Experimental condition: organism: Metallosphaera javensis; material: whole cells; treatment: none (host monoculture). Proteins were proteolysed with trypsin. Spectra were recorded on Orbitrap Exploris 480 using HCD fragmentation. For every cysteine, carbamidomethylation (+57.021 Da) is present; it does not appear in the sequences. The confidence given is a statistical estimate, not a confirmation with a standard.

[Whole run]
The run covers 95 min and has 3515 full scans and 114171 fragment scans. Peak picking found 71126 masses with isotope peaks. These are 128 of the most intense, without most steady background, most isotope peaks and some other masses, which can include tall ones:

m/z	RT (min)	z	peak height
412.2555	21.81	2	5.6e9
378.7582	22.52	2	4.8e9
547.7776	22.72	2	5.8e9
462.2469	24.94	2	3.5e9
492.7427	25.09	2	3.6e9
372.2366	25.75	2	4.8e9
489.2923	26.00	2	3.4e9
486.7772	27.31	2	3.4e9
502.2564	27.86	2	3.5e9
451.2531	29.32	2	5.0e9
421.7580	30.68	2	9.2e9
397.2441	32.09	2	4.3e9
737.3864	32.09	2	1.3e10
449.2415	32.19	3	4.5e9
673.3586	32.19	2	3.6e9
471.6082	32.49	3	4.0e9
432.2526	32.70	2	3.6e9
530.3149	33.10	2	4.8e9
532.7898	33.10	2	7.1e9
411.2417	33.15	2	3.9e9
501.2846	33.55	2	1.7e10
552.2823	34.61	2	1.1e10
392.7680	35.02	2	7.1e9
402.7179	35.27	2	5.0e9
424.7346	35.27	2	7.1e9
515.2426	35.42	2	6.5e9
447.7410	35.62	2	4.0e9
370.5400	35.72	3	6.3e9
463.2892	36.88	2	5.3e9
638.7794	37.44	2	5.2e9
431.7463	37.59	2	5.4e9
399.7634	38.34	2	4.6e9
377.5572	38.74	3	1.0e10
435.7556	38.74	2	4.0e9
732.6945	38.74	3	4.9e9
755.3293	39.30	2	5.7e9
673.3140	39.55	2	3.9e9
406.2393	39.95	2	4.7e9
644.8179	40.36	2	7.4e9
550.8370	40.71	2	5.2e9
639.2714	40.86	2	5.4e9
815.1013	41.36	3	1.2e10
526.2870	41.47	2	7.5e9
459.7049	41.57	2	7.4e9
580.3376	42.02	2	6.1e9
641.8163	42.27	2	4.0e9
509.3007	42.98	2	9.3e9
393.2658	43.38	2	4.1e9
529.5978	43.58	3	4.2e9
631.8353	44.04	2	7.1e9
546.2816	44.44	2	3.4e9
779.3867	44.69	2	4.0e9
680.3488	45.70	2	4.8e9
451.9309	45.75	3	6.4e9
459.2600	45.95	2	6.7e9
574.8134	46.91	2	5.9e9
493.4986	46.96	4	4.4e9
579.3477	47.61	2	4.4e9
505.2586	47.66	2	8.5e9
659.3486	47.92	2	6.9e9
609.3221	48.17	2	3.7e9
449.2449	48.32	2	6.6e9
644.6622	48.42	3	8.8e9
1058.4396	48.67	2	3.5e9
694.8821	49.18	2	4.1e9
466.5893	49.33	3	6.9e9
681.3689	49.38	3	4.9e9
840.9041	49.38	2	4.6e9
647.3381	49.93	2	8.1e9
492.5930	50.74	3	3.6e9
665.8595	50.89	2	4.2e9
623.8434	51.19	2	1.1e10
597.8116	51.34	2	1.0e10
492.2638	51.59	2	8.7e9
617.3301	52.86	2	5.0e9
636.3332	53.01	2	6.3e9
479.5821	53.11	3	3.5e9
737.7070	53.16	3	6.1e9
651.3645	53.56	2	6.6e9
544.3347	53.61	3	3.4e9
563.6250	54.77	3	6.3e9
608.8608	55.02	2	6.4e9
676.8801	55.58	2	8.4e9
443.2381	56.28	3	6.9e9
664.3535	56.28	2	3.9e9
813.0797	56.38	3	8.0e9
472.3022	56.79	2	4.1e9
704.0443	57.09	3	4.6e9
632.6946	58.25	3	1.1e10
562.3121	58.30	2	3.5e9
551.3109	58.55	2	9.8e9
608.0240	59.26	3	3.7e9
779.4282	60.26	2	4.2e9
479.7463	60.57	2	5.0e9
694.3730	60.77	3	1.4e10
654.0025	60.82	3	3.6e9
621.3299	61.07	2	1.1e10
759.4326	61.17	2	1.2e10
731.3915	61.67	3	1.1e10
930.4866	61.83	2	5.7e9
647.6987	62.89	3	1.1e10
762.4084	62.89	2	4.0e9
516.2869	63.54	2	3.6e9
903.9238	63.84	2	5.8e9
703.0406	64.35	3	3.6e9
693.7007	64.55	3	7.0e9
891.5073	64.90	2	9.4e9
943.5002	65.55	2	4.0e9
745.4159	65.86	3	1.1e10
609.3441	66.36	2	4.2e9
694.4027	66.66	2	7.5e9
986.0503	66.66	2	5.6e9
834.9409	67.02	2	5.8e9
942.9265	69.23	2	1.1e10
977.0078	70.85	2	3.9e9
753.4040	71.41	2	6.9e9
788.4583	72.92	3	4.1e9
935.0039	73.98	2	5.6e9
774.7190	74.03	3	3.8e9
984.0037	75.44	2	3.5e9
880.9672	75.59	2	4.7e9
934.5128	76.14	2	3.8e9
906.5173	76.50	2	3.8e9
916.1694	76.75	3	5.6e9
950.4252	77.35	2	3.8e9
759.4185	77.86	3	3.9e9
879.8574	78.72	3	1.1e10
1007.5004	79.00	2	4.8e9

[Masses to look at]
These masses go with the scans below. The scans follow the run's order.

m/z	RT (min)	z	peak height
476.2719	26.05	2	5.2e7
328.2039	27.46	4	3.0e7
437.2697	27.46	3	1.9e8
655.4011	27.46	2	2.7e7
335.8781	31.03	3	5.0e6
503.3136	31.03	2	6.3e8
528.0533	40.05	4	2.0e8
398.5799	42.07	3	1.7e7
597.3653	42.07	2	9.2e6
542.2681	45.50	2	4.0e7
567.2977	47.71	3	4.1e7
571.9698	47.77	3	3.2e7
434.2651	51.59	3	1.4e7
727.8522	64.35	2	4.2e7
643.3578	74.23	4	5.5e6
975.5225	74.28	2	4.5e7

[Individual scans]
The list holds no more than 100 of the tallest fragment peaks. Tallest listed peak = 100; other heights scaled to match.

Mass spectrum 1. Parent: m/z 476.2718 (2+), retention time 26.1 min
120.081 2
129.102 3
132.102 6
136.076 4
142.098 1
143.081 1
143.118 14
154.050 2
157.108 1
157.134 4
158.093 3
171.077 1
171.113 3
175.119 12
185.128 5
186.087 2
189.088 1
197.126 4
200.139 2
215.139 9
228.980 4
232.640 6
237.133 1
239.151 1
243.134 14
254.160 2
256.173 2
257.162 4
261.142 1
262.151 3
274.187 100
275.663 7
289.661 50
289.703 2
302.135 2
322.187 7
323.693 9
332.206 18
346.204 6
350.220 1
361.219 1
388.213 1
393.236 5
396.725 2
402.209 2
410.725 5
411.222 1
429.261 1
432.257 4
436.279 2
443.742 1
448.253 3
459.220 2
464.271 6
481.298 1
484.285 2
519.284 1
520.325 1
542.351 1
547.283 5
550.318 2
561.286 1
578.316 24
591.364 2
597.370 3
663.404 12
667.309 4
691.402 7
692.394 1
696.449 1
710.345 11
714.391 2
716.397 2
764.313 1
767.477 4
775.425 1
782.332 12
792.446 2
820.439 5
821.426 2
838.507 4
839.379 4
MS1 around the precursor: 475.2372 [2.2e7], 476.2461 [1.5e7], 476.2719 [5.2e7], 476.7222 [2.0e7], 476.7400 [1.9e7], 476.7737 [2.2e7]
Putative peptide: RVHANIEL (0.99)
Assignments:
- y1+, 132.102
- b4++, 232.640
- b2-NH3+, 239.151
- y2-H2O+, 243.134
- y2+, 261.142
- b5++, 289.661
- b6++, 346.204
- b3+, 393.236
- b7-NH3++, 402.209
- b7++, 410.725
- a4+, 436.279
- b4+, 464.271
- a5+, 550.318
- b5-NH3+, 561.286
- b5+, 578.316
- a6+, 663.404
- b6+, 691.402
- a7+, 792.446
- b7+, 820.439

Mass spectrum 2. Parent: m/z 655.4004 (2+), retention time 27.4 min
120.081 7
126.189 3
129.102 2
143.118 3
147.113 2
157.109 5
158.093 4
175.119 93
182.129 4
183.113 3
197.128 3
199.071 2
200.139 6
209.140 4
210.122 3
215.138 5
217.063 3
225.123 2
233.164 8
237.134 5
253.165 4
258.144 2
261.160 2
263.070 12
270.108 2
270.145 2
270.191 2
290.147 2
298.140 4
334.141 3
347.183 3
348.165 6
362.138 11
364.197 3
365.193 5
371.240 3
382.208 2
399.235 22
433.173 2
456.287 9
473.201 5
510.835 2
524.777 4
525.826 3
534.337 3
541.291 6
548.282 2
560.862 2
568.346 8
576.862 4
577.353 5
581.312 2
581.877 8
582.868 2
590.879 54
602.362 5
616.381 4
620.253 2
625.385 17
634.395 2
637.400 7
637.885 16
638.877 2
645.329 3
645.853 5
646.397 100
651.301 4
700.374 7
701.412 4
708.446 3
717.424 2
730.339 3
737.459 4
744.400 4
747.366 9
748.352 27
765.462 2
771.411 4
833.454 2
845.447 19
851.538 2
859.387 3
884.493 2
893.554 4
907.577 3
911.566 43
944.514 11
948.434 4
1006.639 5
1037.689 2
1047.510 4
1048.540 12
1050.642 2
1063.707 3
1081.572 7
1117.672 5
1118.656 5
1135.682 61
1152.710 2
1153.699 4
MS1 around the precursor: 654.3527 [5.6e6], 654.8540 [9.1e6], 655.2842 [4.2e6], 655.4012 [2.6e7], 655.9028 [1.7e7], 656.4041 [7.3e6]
Putative peptide: ELRPLVGK[Methyl]IDR (0.75); alternatively ELRPLVGKID[Methyl]R (0.10)
The site of the modification is ambiguous.
Assignments for the first candidate:
- y1-H2O+, 157.109
- y1-NH3+, 158.093
- y1+, 175.119
- internal GK[Methyl], 200.139
- a2+, 215.138
- b2-H2O+, 225.123
- internal LR, 270.191
- y2+, 290.147
- a3+, 371.240
- b3-NH3+, 382.208
- b3+, 399.235
- y8++, 456.287
- b9++, 510.835
- y9-NH3++, 525.826
- y9++, 534.337
- b10++, 568.346
- y10-H2O++, 581.877
- y10++, 590.879
- y5+, 602.362
- precursor-H2O++, 646.397
- b6+, 708.446
- b7+, 765.462
- y8-H2O+, 893.554
- b8+, 907.577
- y8+, 911.566
- y9-NH3+, 1050.642
- b10-H2O+, 1117.672
- b10-NH3+, 1118.656
- b10+, 1135.682

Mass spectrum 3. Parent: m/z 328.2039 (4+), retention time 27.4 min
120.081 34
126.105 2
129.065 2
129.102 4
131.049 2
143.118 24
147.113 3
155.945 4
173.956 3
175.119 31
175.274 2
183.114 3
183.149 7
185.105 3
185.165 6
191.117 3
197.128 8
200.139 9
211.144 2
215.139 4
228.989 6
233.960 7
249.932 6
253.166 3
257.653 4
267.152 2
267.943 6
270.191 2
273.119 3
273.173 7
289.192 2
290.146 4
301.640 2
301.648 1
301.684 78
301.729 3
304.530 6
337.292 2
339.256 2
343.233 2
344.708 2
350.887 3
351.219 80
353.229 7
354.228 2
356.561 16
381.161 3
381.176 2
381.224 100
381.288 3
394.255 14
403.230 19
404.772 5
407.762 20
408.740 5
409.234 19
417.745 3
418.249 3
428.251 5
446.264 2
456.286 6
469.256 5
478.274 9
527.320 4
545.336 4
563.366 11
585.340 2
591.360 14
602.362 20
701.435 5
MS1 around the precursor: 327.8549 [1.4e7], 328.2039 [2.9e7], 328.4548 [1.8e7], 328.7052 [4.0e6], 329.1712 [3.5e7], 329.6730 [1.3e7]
Putative peptide: ELRPLVGK[Methyl]IDR (0.90)
Assignments:
- y1+, 175.119
- internal PL-CO, 183.149
- b3-H2O++, 191.117
- internal GK[Methyl], 200.139
- internal PL, 211.144
- a2+, 215.139
- internal LR, 270.191
- y2-NH3+, 273.119
- y4++, 273.173
- y2+, 290.146
- y5++, 301.684
- y8+++, 304.530
- y6++, 351.219
- y9+++, 356.561
- b3-H2O+, 381.224
- y10+++, 394.255
- y3+, 403.230
- y7++, 407.762
- internal GK[Methyl]ID, 428.251
- y8++, 456.286
- b4-H2O+, 478.274
- y4+, 545.336
- y5-NH3+, 585.340
- b5-H2O+, 591.360
- y5+, 602.362
- y6+, 701.435

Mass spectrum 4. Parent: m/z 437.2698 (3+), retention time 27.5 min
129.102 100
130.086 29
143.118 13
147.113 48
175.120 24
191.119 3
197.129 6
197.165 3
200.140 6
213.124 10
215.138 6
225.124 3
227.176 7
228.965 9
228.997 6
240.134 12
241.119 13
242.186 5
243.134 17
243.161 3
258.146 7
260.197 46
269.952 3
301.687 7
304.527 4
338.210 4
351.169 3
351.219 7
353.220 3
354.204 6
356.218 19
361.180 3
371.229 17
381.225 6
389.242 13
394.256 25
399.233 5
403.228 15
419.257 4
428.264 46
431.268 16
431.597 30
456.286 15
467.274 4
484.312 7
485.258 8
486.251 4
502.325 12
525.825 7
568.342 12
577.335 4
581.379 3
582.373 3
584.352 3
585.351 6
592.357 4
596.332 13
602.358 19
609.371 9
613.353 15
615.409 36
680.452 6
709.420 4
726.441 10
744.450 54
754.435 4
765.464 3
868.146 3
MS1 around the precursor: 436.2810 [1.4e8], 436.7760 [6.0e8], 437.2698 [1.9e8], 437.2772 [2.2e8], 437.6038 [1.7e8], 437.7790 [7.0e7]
Same neutral mass as scan 3, at another charge and at about the same time. The peaks in common include scan 3's y1+, y3+, y5+, y5++, y6++, y8++, y8+++ and y10+++.
Putative peptide: ELRPLVGK[Methyl]IDR (0.90)
Assignments:
- y1+, 175.120
- b3-H2O++, 191.119
- a2+, 215.138
- b2-H2O+, 225.124
- b4-NH3++, 240.134
- b2+, 243.134
- y5++, 301.687
- y8+++, 304.527
- y6++, 351.219
- internal K[Methyl]ID, 371.229
- b3-H2O+, 381.225
- y10+++, 394.256
- b3+, 399.233
- y3+, 403.228
- precursor-H2O+++, 431.268
- precursor-NH3+++, 431.597
- y8++, 456.286
- b9-NH3++, 502.325
- y9-NH3++, 525.825
- b10++, 568.342
- a5+, 581.379
- y10-NH3++, 582.373
- y5-H2O+, 584.352
- b5-NH3+, 592.357
- y5+, 602.358
- b5+, 609.371
- b7+, 765.464

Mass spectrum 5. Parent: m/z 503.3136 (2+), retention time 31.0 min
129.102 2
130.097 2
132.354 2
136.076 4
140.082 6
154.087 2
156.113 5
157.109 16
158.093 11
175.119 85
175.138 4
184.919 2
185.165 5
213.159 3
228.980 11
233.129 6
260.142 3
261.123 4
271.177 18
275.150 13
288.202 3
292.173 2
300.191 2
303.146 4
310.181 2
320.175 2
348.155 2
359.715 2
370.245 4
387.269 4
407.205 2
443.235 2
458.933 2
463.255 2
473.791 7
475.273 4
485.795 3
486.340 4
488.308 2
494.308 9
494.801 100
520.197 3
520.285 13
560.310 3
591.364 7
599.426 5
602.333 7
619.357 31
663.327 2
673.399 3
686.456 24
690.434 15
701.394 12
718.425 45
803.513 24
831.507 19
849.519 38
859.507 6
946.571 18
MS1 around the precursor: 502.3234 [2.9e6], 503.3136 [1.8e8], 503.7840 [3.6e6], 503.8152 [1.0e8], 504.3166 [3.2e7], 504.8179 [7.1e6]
Putative peptide: RYSIVVIR (0.99)
Assignments:
- immonium Y, 136.076
- y1-H2O+, 157.109
- y1-NH3+, 158.093
- y1+, 175.119
- internal IV-CO, 185.165
- internal IV, 213.159
- y2-NH3+, 271.177
- y2+, 288.202
- a2+, 292.173
- internal SIV, 300.191
- b2-NH3+, 303.146
- b5++, 310.181
- b2+, 320.175
- b6++, 359.715
- y3-NH3+, 370.245
- y3+, 387.269
- b3+, 407.205
- internal YSIV, 463.255
- y4+, 486.340
- precursor-H2O++, 494.308
- precursor-NH3++, 494.801
- b4+, 520.285
- a5+, 591.364
- y5+, 599.426
- b5-NH3+, 602.333
- b5+, 619.357
- y6+, 686.456
- a6+, 690.434
- b6-NH3+, 701.394
- b6+, 718.425
- a7+, 803.513
- b7+, 831.507
- y7+, 849.519

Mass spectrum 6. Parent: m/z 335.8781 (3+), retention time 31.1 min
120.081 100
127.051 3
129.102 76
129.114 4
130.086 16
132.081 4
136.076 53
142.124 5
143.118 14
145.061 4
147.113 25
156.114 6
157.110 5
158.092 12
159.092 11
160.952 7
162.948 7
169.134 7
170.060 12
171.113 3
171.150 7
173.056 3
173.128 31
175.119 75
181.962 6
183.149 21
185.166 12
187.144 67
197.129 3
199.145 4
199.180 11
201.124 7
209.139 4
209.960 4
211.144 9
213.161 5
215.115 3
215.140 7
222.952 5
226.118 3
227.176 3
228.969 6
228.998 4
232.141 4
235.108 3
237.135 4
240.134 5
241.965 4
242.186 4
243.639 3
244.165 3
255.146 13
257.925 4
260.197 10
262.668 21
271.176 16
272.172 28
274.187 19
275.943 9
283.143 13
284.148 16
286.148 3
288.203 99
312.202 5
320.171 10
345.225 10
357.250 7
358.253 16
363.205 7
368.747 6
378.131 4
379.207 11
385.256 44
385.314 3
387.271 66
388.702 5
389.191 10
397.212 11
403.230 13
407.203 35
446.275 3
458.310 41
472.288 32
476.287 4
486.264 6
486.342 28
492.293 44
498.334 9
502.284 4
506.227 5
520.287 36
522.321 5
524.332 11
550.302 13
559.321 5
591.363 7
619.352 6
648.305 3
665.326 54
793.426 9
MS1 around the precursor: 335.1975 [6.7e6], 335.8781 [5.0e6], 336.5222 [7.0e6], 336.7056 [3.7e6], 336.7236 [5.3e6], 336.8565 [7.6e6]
Same neutral mass as scan 5, at another charge and at about the same time. Shared peaks include that scan's b2+, b3+, b4+, b5+, y1+, y2+, y3+ and y4+.
Putative peptide: RYSIVVIR (0.99)
Assignments:
- a1+, 129.114
- immonium Y, 136.076
- y1-H2O+, 157.110
- y1-NH3+, 158.092
- y1+, 175.119
- y2-NH3+, 271.176
- y2+, 288.203
- b2+, 320.171
- a3+, 379.207
- y3+, 387.271
- b3-H2O+, 389.191
- b3+, 407.203
- y4+, 486.342
- a4+, 492.293
- b4+, 520.287
- a5+, 591.363
- b5+, 619.352

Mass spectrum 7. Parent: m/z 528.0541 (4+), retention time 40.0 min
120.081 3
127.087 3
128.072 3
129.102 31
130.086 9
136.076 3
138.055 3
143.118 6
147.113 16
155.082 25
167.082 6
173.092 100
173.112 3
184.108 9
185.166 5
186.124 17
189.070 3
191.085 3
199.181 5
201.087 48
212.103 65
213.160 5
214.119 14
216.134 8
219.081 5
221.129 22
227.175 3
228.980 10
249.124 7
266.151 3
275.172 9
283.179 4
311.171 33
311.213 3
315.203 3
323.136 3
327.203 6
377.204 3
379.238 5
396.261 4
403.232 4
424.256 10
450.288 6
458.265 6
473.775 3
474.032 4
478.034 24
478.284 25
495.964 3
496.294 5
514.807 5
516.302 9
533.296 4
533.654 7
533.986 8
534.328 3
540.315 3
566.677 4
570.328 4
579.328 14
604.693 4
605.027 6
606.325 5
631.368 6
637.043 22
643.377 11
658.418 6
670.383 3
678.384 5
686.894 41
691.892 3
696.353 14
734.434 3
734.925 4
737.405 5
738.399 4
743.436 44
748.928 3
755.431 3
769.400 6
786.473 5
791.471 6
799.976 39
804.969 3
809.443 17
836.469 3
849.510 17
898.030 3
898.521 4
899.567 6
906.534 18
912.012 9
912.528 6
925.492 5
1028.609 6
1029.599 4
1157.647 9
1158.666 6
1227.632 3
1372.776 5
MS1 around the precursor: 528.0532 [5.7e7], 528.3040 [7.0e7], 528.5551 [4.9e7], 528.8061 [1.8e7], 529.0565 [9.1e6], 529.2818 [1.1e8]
Putative peptide: unidentified

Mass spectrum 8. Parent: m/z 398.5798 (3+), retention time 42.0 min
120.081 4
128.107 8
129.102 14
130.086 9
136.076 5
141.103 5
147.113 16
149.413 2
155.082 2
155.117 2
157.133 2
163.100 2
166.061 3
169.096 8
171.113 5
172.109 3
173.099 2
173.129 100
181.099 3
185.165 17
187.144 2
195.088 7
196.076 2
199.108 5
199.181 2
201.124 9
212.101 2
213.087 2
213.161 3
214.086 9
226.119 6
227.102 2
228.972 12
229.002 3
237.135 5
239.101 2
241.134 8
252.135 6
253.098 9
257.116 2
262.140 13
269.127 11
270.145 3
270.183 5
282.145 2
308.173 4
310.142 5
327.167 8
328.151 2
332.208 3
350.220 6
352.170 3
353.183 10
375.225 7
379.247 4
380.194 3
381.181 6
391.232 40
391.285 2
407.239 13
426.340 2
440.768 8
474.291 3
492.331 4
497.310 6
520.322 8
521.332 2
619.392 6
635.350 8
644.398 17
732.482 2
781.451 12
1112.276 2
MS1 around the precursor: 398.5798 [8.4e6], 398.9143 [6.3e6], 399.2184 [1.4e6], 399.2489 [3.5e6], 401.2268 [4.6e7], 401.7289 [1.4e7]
Putative peptide: SILVHGLVLDK (0.99)
Assignments:
- y1-H2O+, 129.102
- y1-NH3+, 130.086
- y1+, 147.113
- internal GL, 171.113
- a2+, 173.129
- internal LV-CO, 185.165
- internal HG, 195.088
- b2+, 201.124
- internal LV, 213.161
- internal VH, 237.135
- y2+, 262.140
- internal GLV, 270.183
- internal HGL, 308.173
- internal LVH, 350.220
- y3+, 375.225
- y7++, 391.232
- internal LVHG, 407.239
- y8++, 440.768
- y4+, 474.291
- y9++, 497.310
- y6+, 644.398
- y7+, 781.451

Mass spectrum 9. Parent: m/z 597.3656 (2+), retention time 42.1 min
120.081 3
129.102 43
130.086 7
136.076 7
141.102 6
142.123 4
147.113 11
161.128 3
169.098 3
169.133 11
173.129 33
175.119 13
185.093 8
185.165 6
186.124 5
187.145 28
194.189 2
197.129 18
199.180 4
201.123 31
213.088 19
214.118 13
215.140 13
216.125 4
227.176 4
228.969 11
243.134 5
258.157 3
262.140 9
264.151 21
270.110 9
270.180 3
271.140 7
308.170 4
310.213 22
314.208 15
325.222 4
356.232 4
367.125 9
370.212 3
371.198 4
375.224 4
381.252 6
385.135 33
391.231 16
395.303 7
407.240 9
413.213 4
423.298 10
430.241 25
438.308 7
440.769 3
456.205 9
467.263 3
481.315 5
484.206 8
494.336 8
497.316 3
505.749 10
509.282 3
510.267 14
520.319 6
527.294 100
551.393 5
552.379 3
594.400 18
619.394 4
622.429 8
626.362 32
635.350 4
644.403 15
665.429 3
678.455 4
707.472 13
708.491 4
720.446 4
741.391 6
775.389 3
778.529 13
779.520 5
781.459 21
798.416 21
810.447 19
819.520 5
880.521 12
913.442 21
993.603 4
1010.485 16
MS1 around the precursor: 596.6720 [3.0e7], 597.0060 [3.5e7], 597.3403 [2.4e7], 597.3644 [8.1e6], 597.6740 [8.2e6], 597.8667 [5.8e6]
The same neutral mass as scan 8, at another charge and at about the same time. The peaks in common include that scan's y1+, y2+, y3+, y6+, y7+, y7++, y8++ and y9++.
Putative peptide: SILVHGLVLDK (0.99)
Assignments:
- y1-H2O+, 129.102
- y1-NH3+, 130.086
- y1+, 147.113
- a2+, 173.129
- b2+, 201.123
- y2+, 262.140
- b3+, 314.208
- y3+, 375.224
- y7++, 391.231
- y8++, 440.769
- y9++, 497.316
- y6+, 644.403
- b7+, 720.446
- y7+, 781.459
- b8+, 819.520
- y8+, 880.521
- y9+, 993.603

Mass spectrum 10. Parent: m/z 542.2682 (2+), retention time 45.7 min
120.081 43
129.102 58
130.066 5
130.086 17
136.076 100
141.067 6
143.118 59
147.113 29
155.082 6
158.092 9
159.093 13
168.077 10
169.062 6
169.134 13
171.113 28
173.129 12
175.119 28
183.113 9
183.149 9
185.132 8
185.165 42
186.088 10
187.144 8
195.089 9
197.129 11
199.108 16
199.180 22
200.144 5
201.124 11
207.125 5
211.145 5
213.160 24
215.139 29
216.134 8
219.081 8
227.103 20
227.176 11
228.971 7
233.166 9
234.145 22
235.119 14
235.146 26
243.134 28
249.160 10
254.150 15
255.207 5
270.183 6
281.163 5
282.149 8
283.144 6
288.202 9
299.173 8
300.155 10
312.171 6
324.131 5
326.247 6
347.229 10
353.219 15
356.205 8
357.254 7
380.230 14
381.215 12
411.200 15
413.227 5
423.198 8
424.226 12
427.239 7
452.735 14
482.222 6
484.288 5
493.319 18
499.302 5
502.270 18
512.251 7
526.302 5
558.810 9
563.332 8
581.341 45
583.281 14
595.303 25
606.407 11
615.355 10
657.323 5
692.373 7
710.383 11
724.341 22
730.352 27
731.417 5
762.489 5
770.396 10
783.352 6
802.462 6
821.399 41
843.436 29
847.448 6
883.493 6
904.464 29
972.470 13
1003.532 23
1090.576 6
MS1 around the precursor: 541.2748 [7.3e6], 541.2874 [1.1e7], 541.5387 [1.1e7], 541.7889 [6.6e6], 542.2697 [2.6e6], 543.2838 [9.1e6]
Putative peptide: VYPELFCR (0.80)
Assignments:
- immonium F, 120.081
- immonium Y, 136.076
- y1-NH3+, 158.092
- y1+, 175.119
- a2+, 235.146
- y6++, 411.200
- y3+, 482.222
- y4+, 595.303
- y5+, 724.341
- y6+, 821.399

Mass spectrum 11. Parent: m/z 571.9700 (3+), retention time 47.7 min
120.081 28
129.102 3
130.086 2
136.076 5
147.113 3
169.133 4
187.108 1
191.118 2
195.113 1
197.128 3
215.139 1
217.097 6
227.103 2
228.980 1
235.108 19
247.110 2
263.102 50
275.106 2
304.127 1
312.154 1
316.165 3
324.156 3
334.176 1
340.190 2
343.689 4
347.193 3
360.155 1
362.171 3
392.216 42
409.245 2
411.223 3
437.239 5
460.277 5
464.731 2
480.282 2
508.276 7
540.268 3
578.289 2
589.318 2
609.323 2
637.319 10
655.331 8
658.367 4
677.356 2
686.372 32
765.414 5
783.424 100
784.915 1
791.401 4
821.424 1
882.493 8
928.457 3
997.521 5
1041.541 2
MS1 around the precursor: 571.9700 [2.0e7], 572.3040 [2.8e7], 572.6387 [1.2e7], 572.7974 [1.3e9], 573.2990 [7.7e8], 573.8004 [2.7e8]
Putative peptide: ME[Methyl]ISVVLHNVTSSQR (0.35)
Assignments:
- a2+, 247.110
- b2+, 275.106
- y8++, 464.731
- y5+, 578.289
- y6+, 677.356
- y14-NH3++, 783.424
- y7+, 791.401
- y8+, 928.457
- y9+, 1041.541

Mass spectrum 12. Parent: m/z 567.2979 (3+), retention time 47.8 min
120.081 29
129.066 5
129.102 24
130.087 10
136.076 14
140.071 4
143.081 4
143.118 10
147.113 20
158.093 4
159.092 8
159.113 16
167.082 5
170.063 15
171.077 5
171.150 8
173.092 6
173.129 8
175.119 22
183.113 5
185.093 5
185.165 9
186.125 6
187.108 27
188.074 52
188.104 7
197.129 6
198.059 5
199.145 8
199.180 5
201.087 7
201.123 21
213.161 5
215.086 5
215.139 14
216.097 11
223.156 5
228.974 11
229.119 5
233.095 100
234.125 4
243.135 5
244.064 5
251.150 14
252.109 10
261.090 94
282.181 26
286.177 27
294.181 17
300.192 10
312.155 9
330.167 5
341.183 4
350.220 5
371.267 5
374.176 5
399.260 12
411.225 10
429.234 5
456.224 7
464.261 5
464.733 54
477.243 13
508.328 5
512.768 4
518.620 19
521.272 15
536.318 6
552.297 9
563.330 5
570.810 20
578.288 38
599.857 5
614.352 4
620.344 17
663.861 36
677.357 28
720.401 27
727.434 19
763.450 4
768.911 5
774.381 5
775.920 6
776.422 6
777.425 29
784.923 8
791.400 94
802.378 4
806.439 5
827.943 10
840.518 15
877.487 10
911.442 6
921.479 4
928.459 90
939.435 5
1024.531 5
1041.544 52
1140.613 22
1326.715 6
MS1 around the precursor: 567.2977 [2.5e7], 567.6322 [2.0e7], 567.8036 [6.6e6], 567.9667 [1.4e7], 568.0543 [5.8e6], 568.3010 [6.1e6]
Putative peptide: MEISVVLHNVTSSQR (0.99)
Assignments:
- y1-NH3+, 158.093
- internal SV-CO, 159.113
- internal VV-CO, 171.150
- internal IS-CO, 173.129
- y1+, 175.119
- internal IS-H2O, 183.113
- internal VL-CO, 185.165
- internal SV, 187.108
- internal SQ-CO, 188.104
- internal VV, 199.145
- internal IS, 201.123
- internal VL, 213.161
- internal EI-CO, 215.139
- internal SQ, 216.097
- internal LH-CO, 223.156
- a2+, 233.095
- internal EI, 243.135
- internal LH, 251.150
- internal HN, 252.109
- b2+, 261.090
- internal ISV-H2O, 282.181
- internal SVV, 286.177
- internal ISV, 300.192
- internal EIS-H2O, 312.155
- internal EIS, 330.167
- internal VLH, 350.220
- b3+, 374.176
- internal ISVV, 399.260
- internal EISV, 429.234
- y8-NH3++, 456.224
- internal VLHN, 464.261
- y8++, 464.733
- y4+, 477.243
- y9++, 521.272
- y10++, 570.810
- y5+, 578.288
- y11++, 620.344
- y12++, 663.861
- y6+, 677.357
- y13++, 720.401
- y7-NH3+, 774.381
- y14-H2O++, 775.920
- y14-H2O++ M+1, 776.422
- y14++, 784.923
- y7+, 791.400
- y8+, 928.459
- y9+, 1041.544
- y10+, 1140.613
- y12+, 1326.715

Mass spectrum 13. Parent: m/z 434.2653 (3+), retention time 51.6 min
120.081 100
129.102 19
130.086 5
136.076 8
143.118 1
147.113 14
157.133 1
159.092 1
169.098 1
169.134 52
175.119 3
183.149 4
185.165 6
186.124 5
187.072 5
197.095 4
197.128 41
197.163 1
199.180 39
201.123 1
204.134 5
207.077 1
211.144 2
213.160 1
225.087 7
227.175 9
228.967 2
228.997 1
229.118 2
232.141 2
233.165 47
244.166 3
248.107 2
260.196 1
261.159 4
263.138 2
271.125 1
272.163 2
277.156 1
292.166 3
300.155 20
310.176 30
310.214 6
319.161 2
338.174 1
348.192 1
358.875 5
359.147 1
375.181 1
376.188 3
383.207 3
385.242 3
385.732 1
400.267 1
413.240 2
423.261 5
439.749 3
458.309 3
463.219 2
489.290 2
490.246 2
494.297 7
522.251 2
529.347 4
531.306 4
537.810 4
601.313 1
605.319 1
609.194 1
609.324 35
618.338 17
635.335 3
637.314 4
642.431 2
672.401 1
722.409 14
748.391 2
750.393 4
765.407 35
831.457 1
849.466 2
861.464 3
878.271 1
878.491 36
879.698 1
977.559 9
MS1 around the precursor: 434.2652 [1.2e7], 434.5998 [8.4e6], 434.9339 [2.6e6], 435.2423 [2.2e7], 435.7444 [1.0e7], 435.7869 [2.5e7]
Putative peptide: IIPVIFSMRPK (0.99)
Assignments:
- immonium F, 120.081
- y1-H2O+, 129.102
- y1-NH3+, 130.086
- y1+, 147.113
- internal PV-CO, 169.134
- internal IP-CO, 183.149
- internal VI-CO, 185.165
- internal PV, 197.128
- a2+, 199.180
- internal IP, 211.144
- internal VI, 213.160
- b2+, 227.175
- internal IF-CO, 233.165
- y2+, 244.166
- internal IF, 261.159
- internal IPV, 310.214
- internal IFS, 348.192
- y9+++, 358.875
- internal SMR, 375.181
- y6++, 383.207
- y3+, 400.267
- y7++, 439.749
- internal FSMR, 522.251
- y4+, 531.306
- y9++, 537.810
- y5-NH3+, 601.313
- y5+, 618.338
- y6+, 765.407
- y7-NH3+, 861.464
- y7+, 878.491
- y8+, 977.559

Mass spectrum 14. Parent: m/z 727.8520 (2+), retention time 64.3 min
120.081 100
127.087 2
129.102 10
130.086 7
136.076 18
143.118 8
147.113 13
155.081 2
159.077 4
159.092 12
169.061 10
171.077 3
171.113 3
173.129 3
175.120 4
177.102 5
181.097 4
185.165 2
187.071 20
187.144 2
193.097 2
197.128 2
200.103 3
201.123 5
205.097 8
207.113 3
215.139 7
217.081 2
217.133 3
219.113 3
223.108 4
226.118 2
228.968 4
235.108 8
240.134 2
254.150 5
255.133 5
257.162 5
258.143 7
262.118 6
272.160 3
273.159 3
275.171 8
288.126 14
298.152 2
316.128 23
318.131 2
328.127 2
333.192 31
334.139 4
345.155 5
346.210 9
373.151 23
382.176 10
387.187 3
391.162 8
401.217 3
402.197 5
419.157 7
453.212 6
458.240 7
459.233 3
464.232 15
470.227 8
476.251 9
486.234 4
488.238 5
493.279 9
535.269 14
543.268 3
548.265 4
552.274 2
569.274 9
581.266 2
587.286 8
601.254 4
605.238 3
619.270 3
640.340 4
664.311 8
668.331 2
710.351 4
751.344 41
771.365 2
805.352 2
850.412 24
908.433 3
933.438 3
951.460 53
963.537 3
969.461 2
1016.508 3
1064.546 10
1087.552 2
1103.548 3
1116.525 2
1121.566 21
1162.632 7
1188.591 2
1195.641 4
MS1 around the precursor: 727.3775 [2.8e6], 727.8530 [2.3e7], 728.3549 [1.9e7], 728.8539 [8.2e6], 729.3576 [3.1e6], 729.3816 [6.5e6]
Putative peptide: EGFGLTVSEAMWK (0.99)
Assignments:
- immonium F, 120.081
- y1-H2O+, 129.102
- y1-NH3+, 130.086
- internal GL-CO, 143.118
- y1+, 147.113
- a2+, 159.077
- immonium W, 159.092
- b2-H2O+, 169.061
- internal GL, 171.113
- internal TV-CO, 173.129
- internal GF-CO, 177.102
- b2+, 187.071
- internal LT-CO, 187.144
- internal LT-H2O, 197.128
- internal TV, 201.123
- internal GF, 205.097
- internal LT, 215.139
- internal SE, 217.081
- internal GLT-H2O, 254.150
- internal GFG, 262.118
- internal GLT, 272.160
- b3-H2O+, 316.128
- y2+, 333.192
- b3+, 334.139
- b4-H2O+, 373.151
- internal VSEA, 387.187
- b4+, 391.162
- internal SEAM, 419.157
- y3+, 464.232
- b5-H2O+, 486.234
- y4+, 535.269
- b6-H2O+, 587.286
- y5+, 664.311
- y6+, 751.344
- y7+, 850.412
- y8+, 951.460
- y9+, 1064.546
- y10-H2O+, 1103.548
- y10+, 1121.566

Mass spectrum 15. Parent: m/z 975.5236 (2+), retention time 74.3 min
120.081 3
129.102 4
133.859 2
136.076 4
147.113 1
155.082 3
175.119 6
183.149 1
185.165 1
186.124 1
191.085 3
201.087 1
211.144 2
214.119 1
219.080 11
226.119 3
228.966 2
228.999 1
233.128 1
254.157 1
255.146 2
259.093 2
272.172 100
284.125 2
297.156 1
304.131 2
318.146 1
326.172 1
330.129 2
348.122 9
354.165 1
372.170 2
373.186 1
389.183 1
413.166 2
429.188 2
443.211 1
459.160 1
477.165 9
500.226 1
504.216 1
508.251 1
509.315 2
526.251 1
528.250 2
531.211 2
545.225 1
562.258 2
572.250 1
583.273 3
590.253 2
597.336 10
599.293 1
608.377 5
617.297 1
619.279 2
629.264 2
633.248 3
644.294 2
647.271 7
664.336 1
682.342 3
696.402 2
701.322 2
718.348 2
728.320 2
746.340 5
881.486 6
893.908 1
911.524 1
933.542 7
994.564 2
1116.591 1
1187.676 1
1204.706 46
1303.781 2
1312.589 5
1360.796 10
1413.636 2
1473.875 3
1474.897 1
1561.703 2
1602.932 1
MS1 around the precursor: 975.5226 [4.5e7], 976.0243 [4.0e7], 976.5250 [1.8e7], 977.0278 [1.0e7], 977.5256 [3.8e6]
Putative peptide: M[Oxidation]AEELGVPLLGQVPLDPR (0.99)
Assignments:
- b2-CH4SO+, 155.082
- y1+, 175.119
- internal PL-CO, 183.149
- a2+, 191.085
- internal AE, 201.087
- internal PL, 211.144
- b2+, 219.080
- y2-NH3+, 255.146
- internal EE, 259.093
- y2+, 272.172
- b3-CH4SO+, 284.125
- internal PLD, 326.172
- internal AEE, 330.129
- b3+, 348.122
- b4-CH4SO+, 413.166
- internal AEEL, 443.211
- b4-H2O+, 459.160
- b4+, 477.165
- b5-CH4SO+, 526.251
- a5+, 562.258
- b6-CH4SO+, 583.273
- b5+, 590.253
- y5+, 597.336
- internal PLLGQV, 608.377
- a6+, 619.279
- b6-H2O+, 629.264
- b6+, 647.271
- b7-CH4SO+, 682.342
- y6+, 696.402
- a7+, 718.348
- b7-H2O+, 728.320
- b7+, 746.340
- y8+, 881.486
- y9+, 994.564
- y11-NH3+, 1187.676
- y11+, 1204.706
- y12+, 1303.781
- y13+, 1360.796
- y14+, 1473.875
- y15+, 1602.932

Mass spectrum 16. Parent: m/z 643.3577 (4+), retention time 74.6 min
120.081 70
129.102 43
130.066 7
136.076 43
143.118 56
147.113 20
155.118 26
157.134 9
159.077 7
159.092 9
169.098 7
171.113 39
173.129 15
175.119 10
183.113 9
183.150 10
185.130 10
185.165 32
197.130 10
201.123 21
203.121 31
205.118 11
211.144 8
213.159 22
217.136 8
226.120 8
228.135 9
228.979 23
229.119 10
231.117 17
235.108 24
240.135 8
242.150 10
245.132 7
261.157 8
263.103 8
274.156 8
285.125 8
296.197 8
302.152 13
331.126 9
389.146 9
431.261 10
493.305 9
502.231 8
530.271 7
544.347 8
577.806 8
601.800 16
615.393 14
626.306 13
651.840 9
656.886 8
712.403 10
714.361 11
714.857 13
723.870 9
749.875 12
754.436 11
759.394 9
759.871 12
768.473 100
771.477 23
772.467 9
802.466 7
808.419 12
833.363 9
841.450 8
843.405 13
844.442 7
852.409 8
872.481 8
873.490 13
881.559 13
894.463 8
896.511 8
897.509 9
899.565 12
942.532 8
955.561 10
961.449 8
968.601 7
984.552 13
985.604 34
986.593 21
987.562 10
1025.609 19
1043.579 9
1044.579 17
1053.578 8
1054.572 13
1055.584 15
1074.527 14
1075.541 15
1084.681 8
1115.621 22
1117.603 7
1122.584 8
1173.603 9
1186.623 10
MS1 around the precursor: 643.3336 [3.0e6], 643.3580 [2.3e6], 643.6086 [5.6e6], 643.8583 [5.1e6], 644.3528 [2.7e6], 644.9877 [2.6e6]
Putative peptide: KGYDHVNFLQVGSAVALGVALGLNK (0.90)
Assignments:
- immonium F, 120.081
- y1-H2O+, 129.102
- immonium Y, 136.076
- y1+, 147.113
- b2-NH3+, 169.098
- internal GVA, 228.135
- internal AVA, 242.150
- y2+, 261.157
- y4+, 431.261
- y5+, 544.347
- b10++, 601.800
- y6+, 615.393
- b13-H2O++, 714.361
- b13-NH3++, 714.857
- b14-H2O++, 749.875
- y8-NH3+, 754.436
- y8+, 771.477
- b15++, 808.419
- b8+, 961.449
- b9+, 1074.527

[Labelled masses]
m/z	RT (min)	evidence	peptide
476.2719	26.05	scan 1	RVHANIEL
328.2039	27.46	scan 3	ELRPLVGK[Methyl]IDR
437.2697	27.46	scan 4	ELRPLVGK[Methyl]IDR
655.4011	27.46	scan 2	ELRPLVGK[Methyl]IDR (site uncertain)
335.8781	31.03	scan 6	RYSIVVIR
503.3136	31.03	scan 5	RYSIVVIR
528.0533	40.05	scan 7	unlabelled
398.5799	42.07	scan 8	SILVHGLVLDK
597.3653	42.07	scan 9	SILVHGLVLDK
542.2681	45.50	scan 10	VYPELFCR (uncertain)
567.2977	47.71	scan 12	MEISVVLHNVTSSQR
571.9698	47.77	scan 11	ME[Methyl]ISVVLHNVTSSQR (only a guess)
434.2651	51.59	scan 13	IIPVIFSMRPK
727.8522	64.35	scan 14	EGFGLTVSEAMWK
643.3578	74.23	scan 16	KGYDHVNFLQVGSAVALGVALGLNK
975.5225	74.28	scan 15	M[Oxidation]AEELGVPLLGQVPLDPR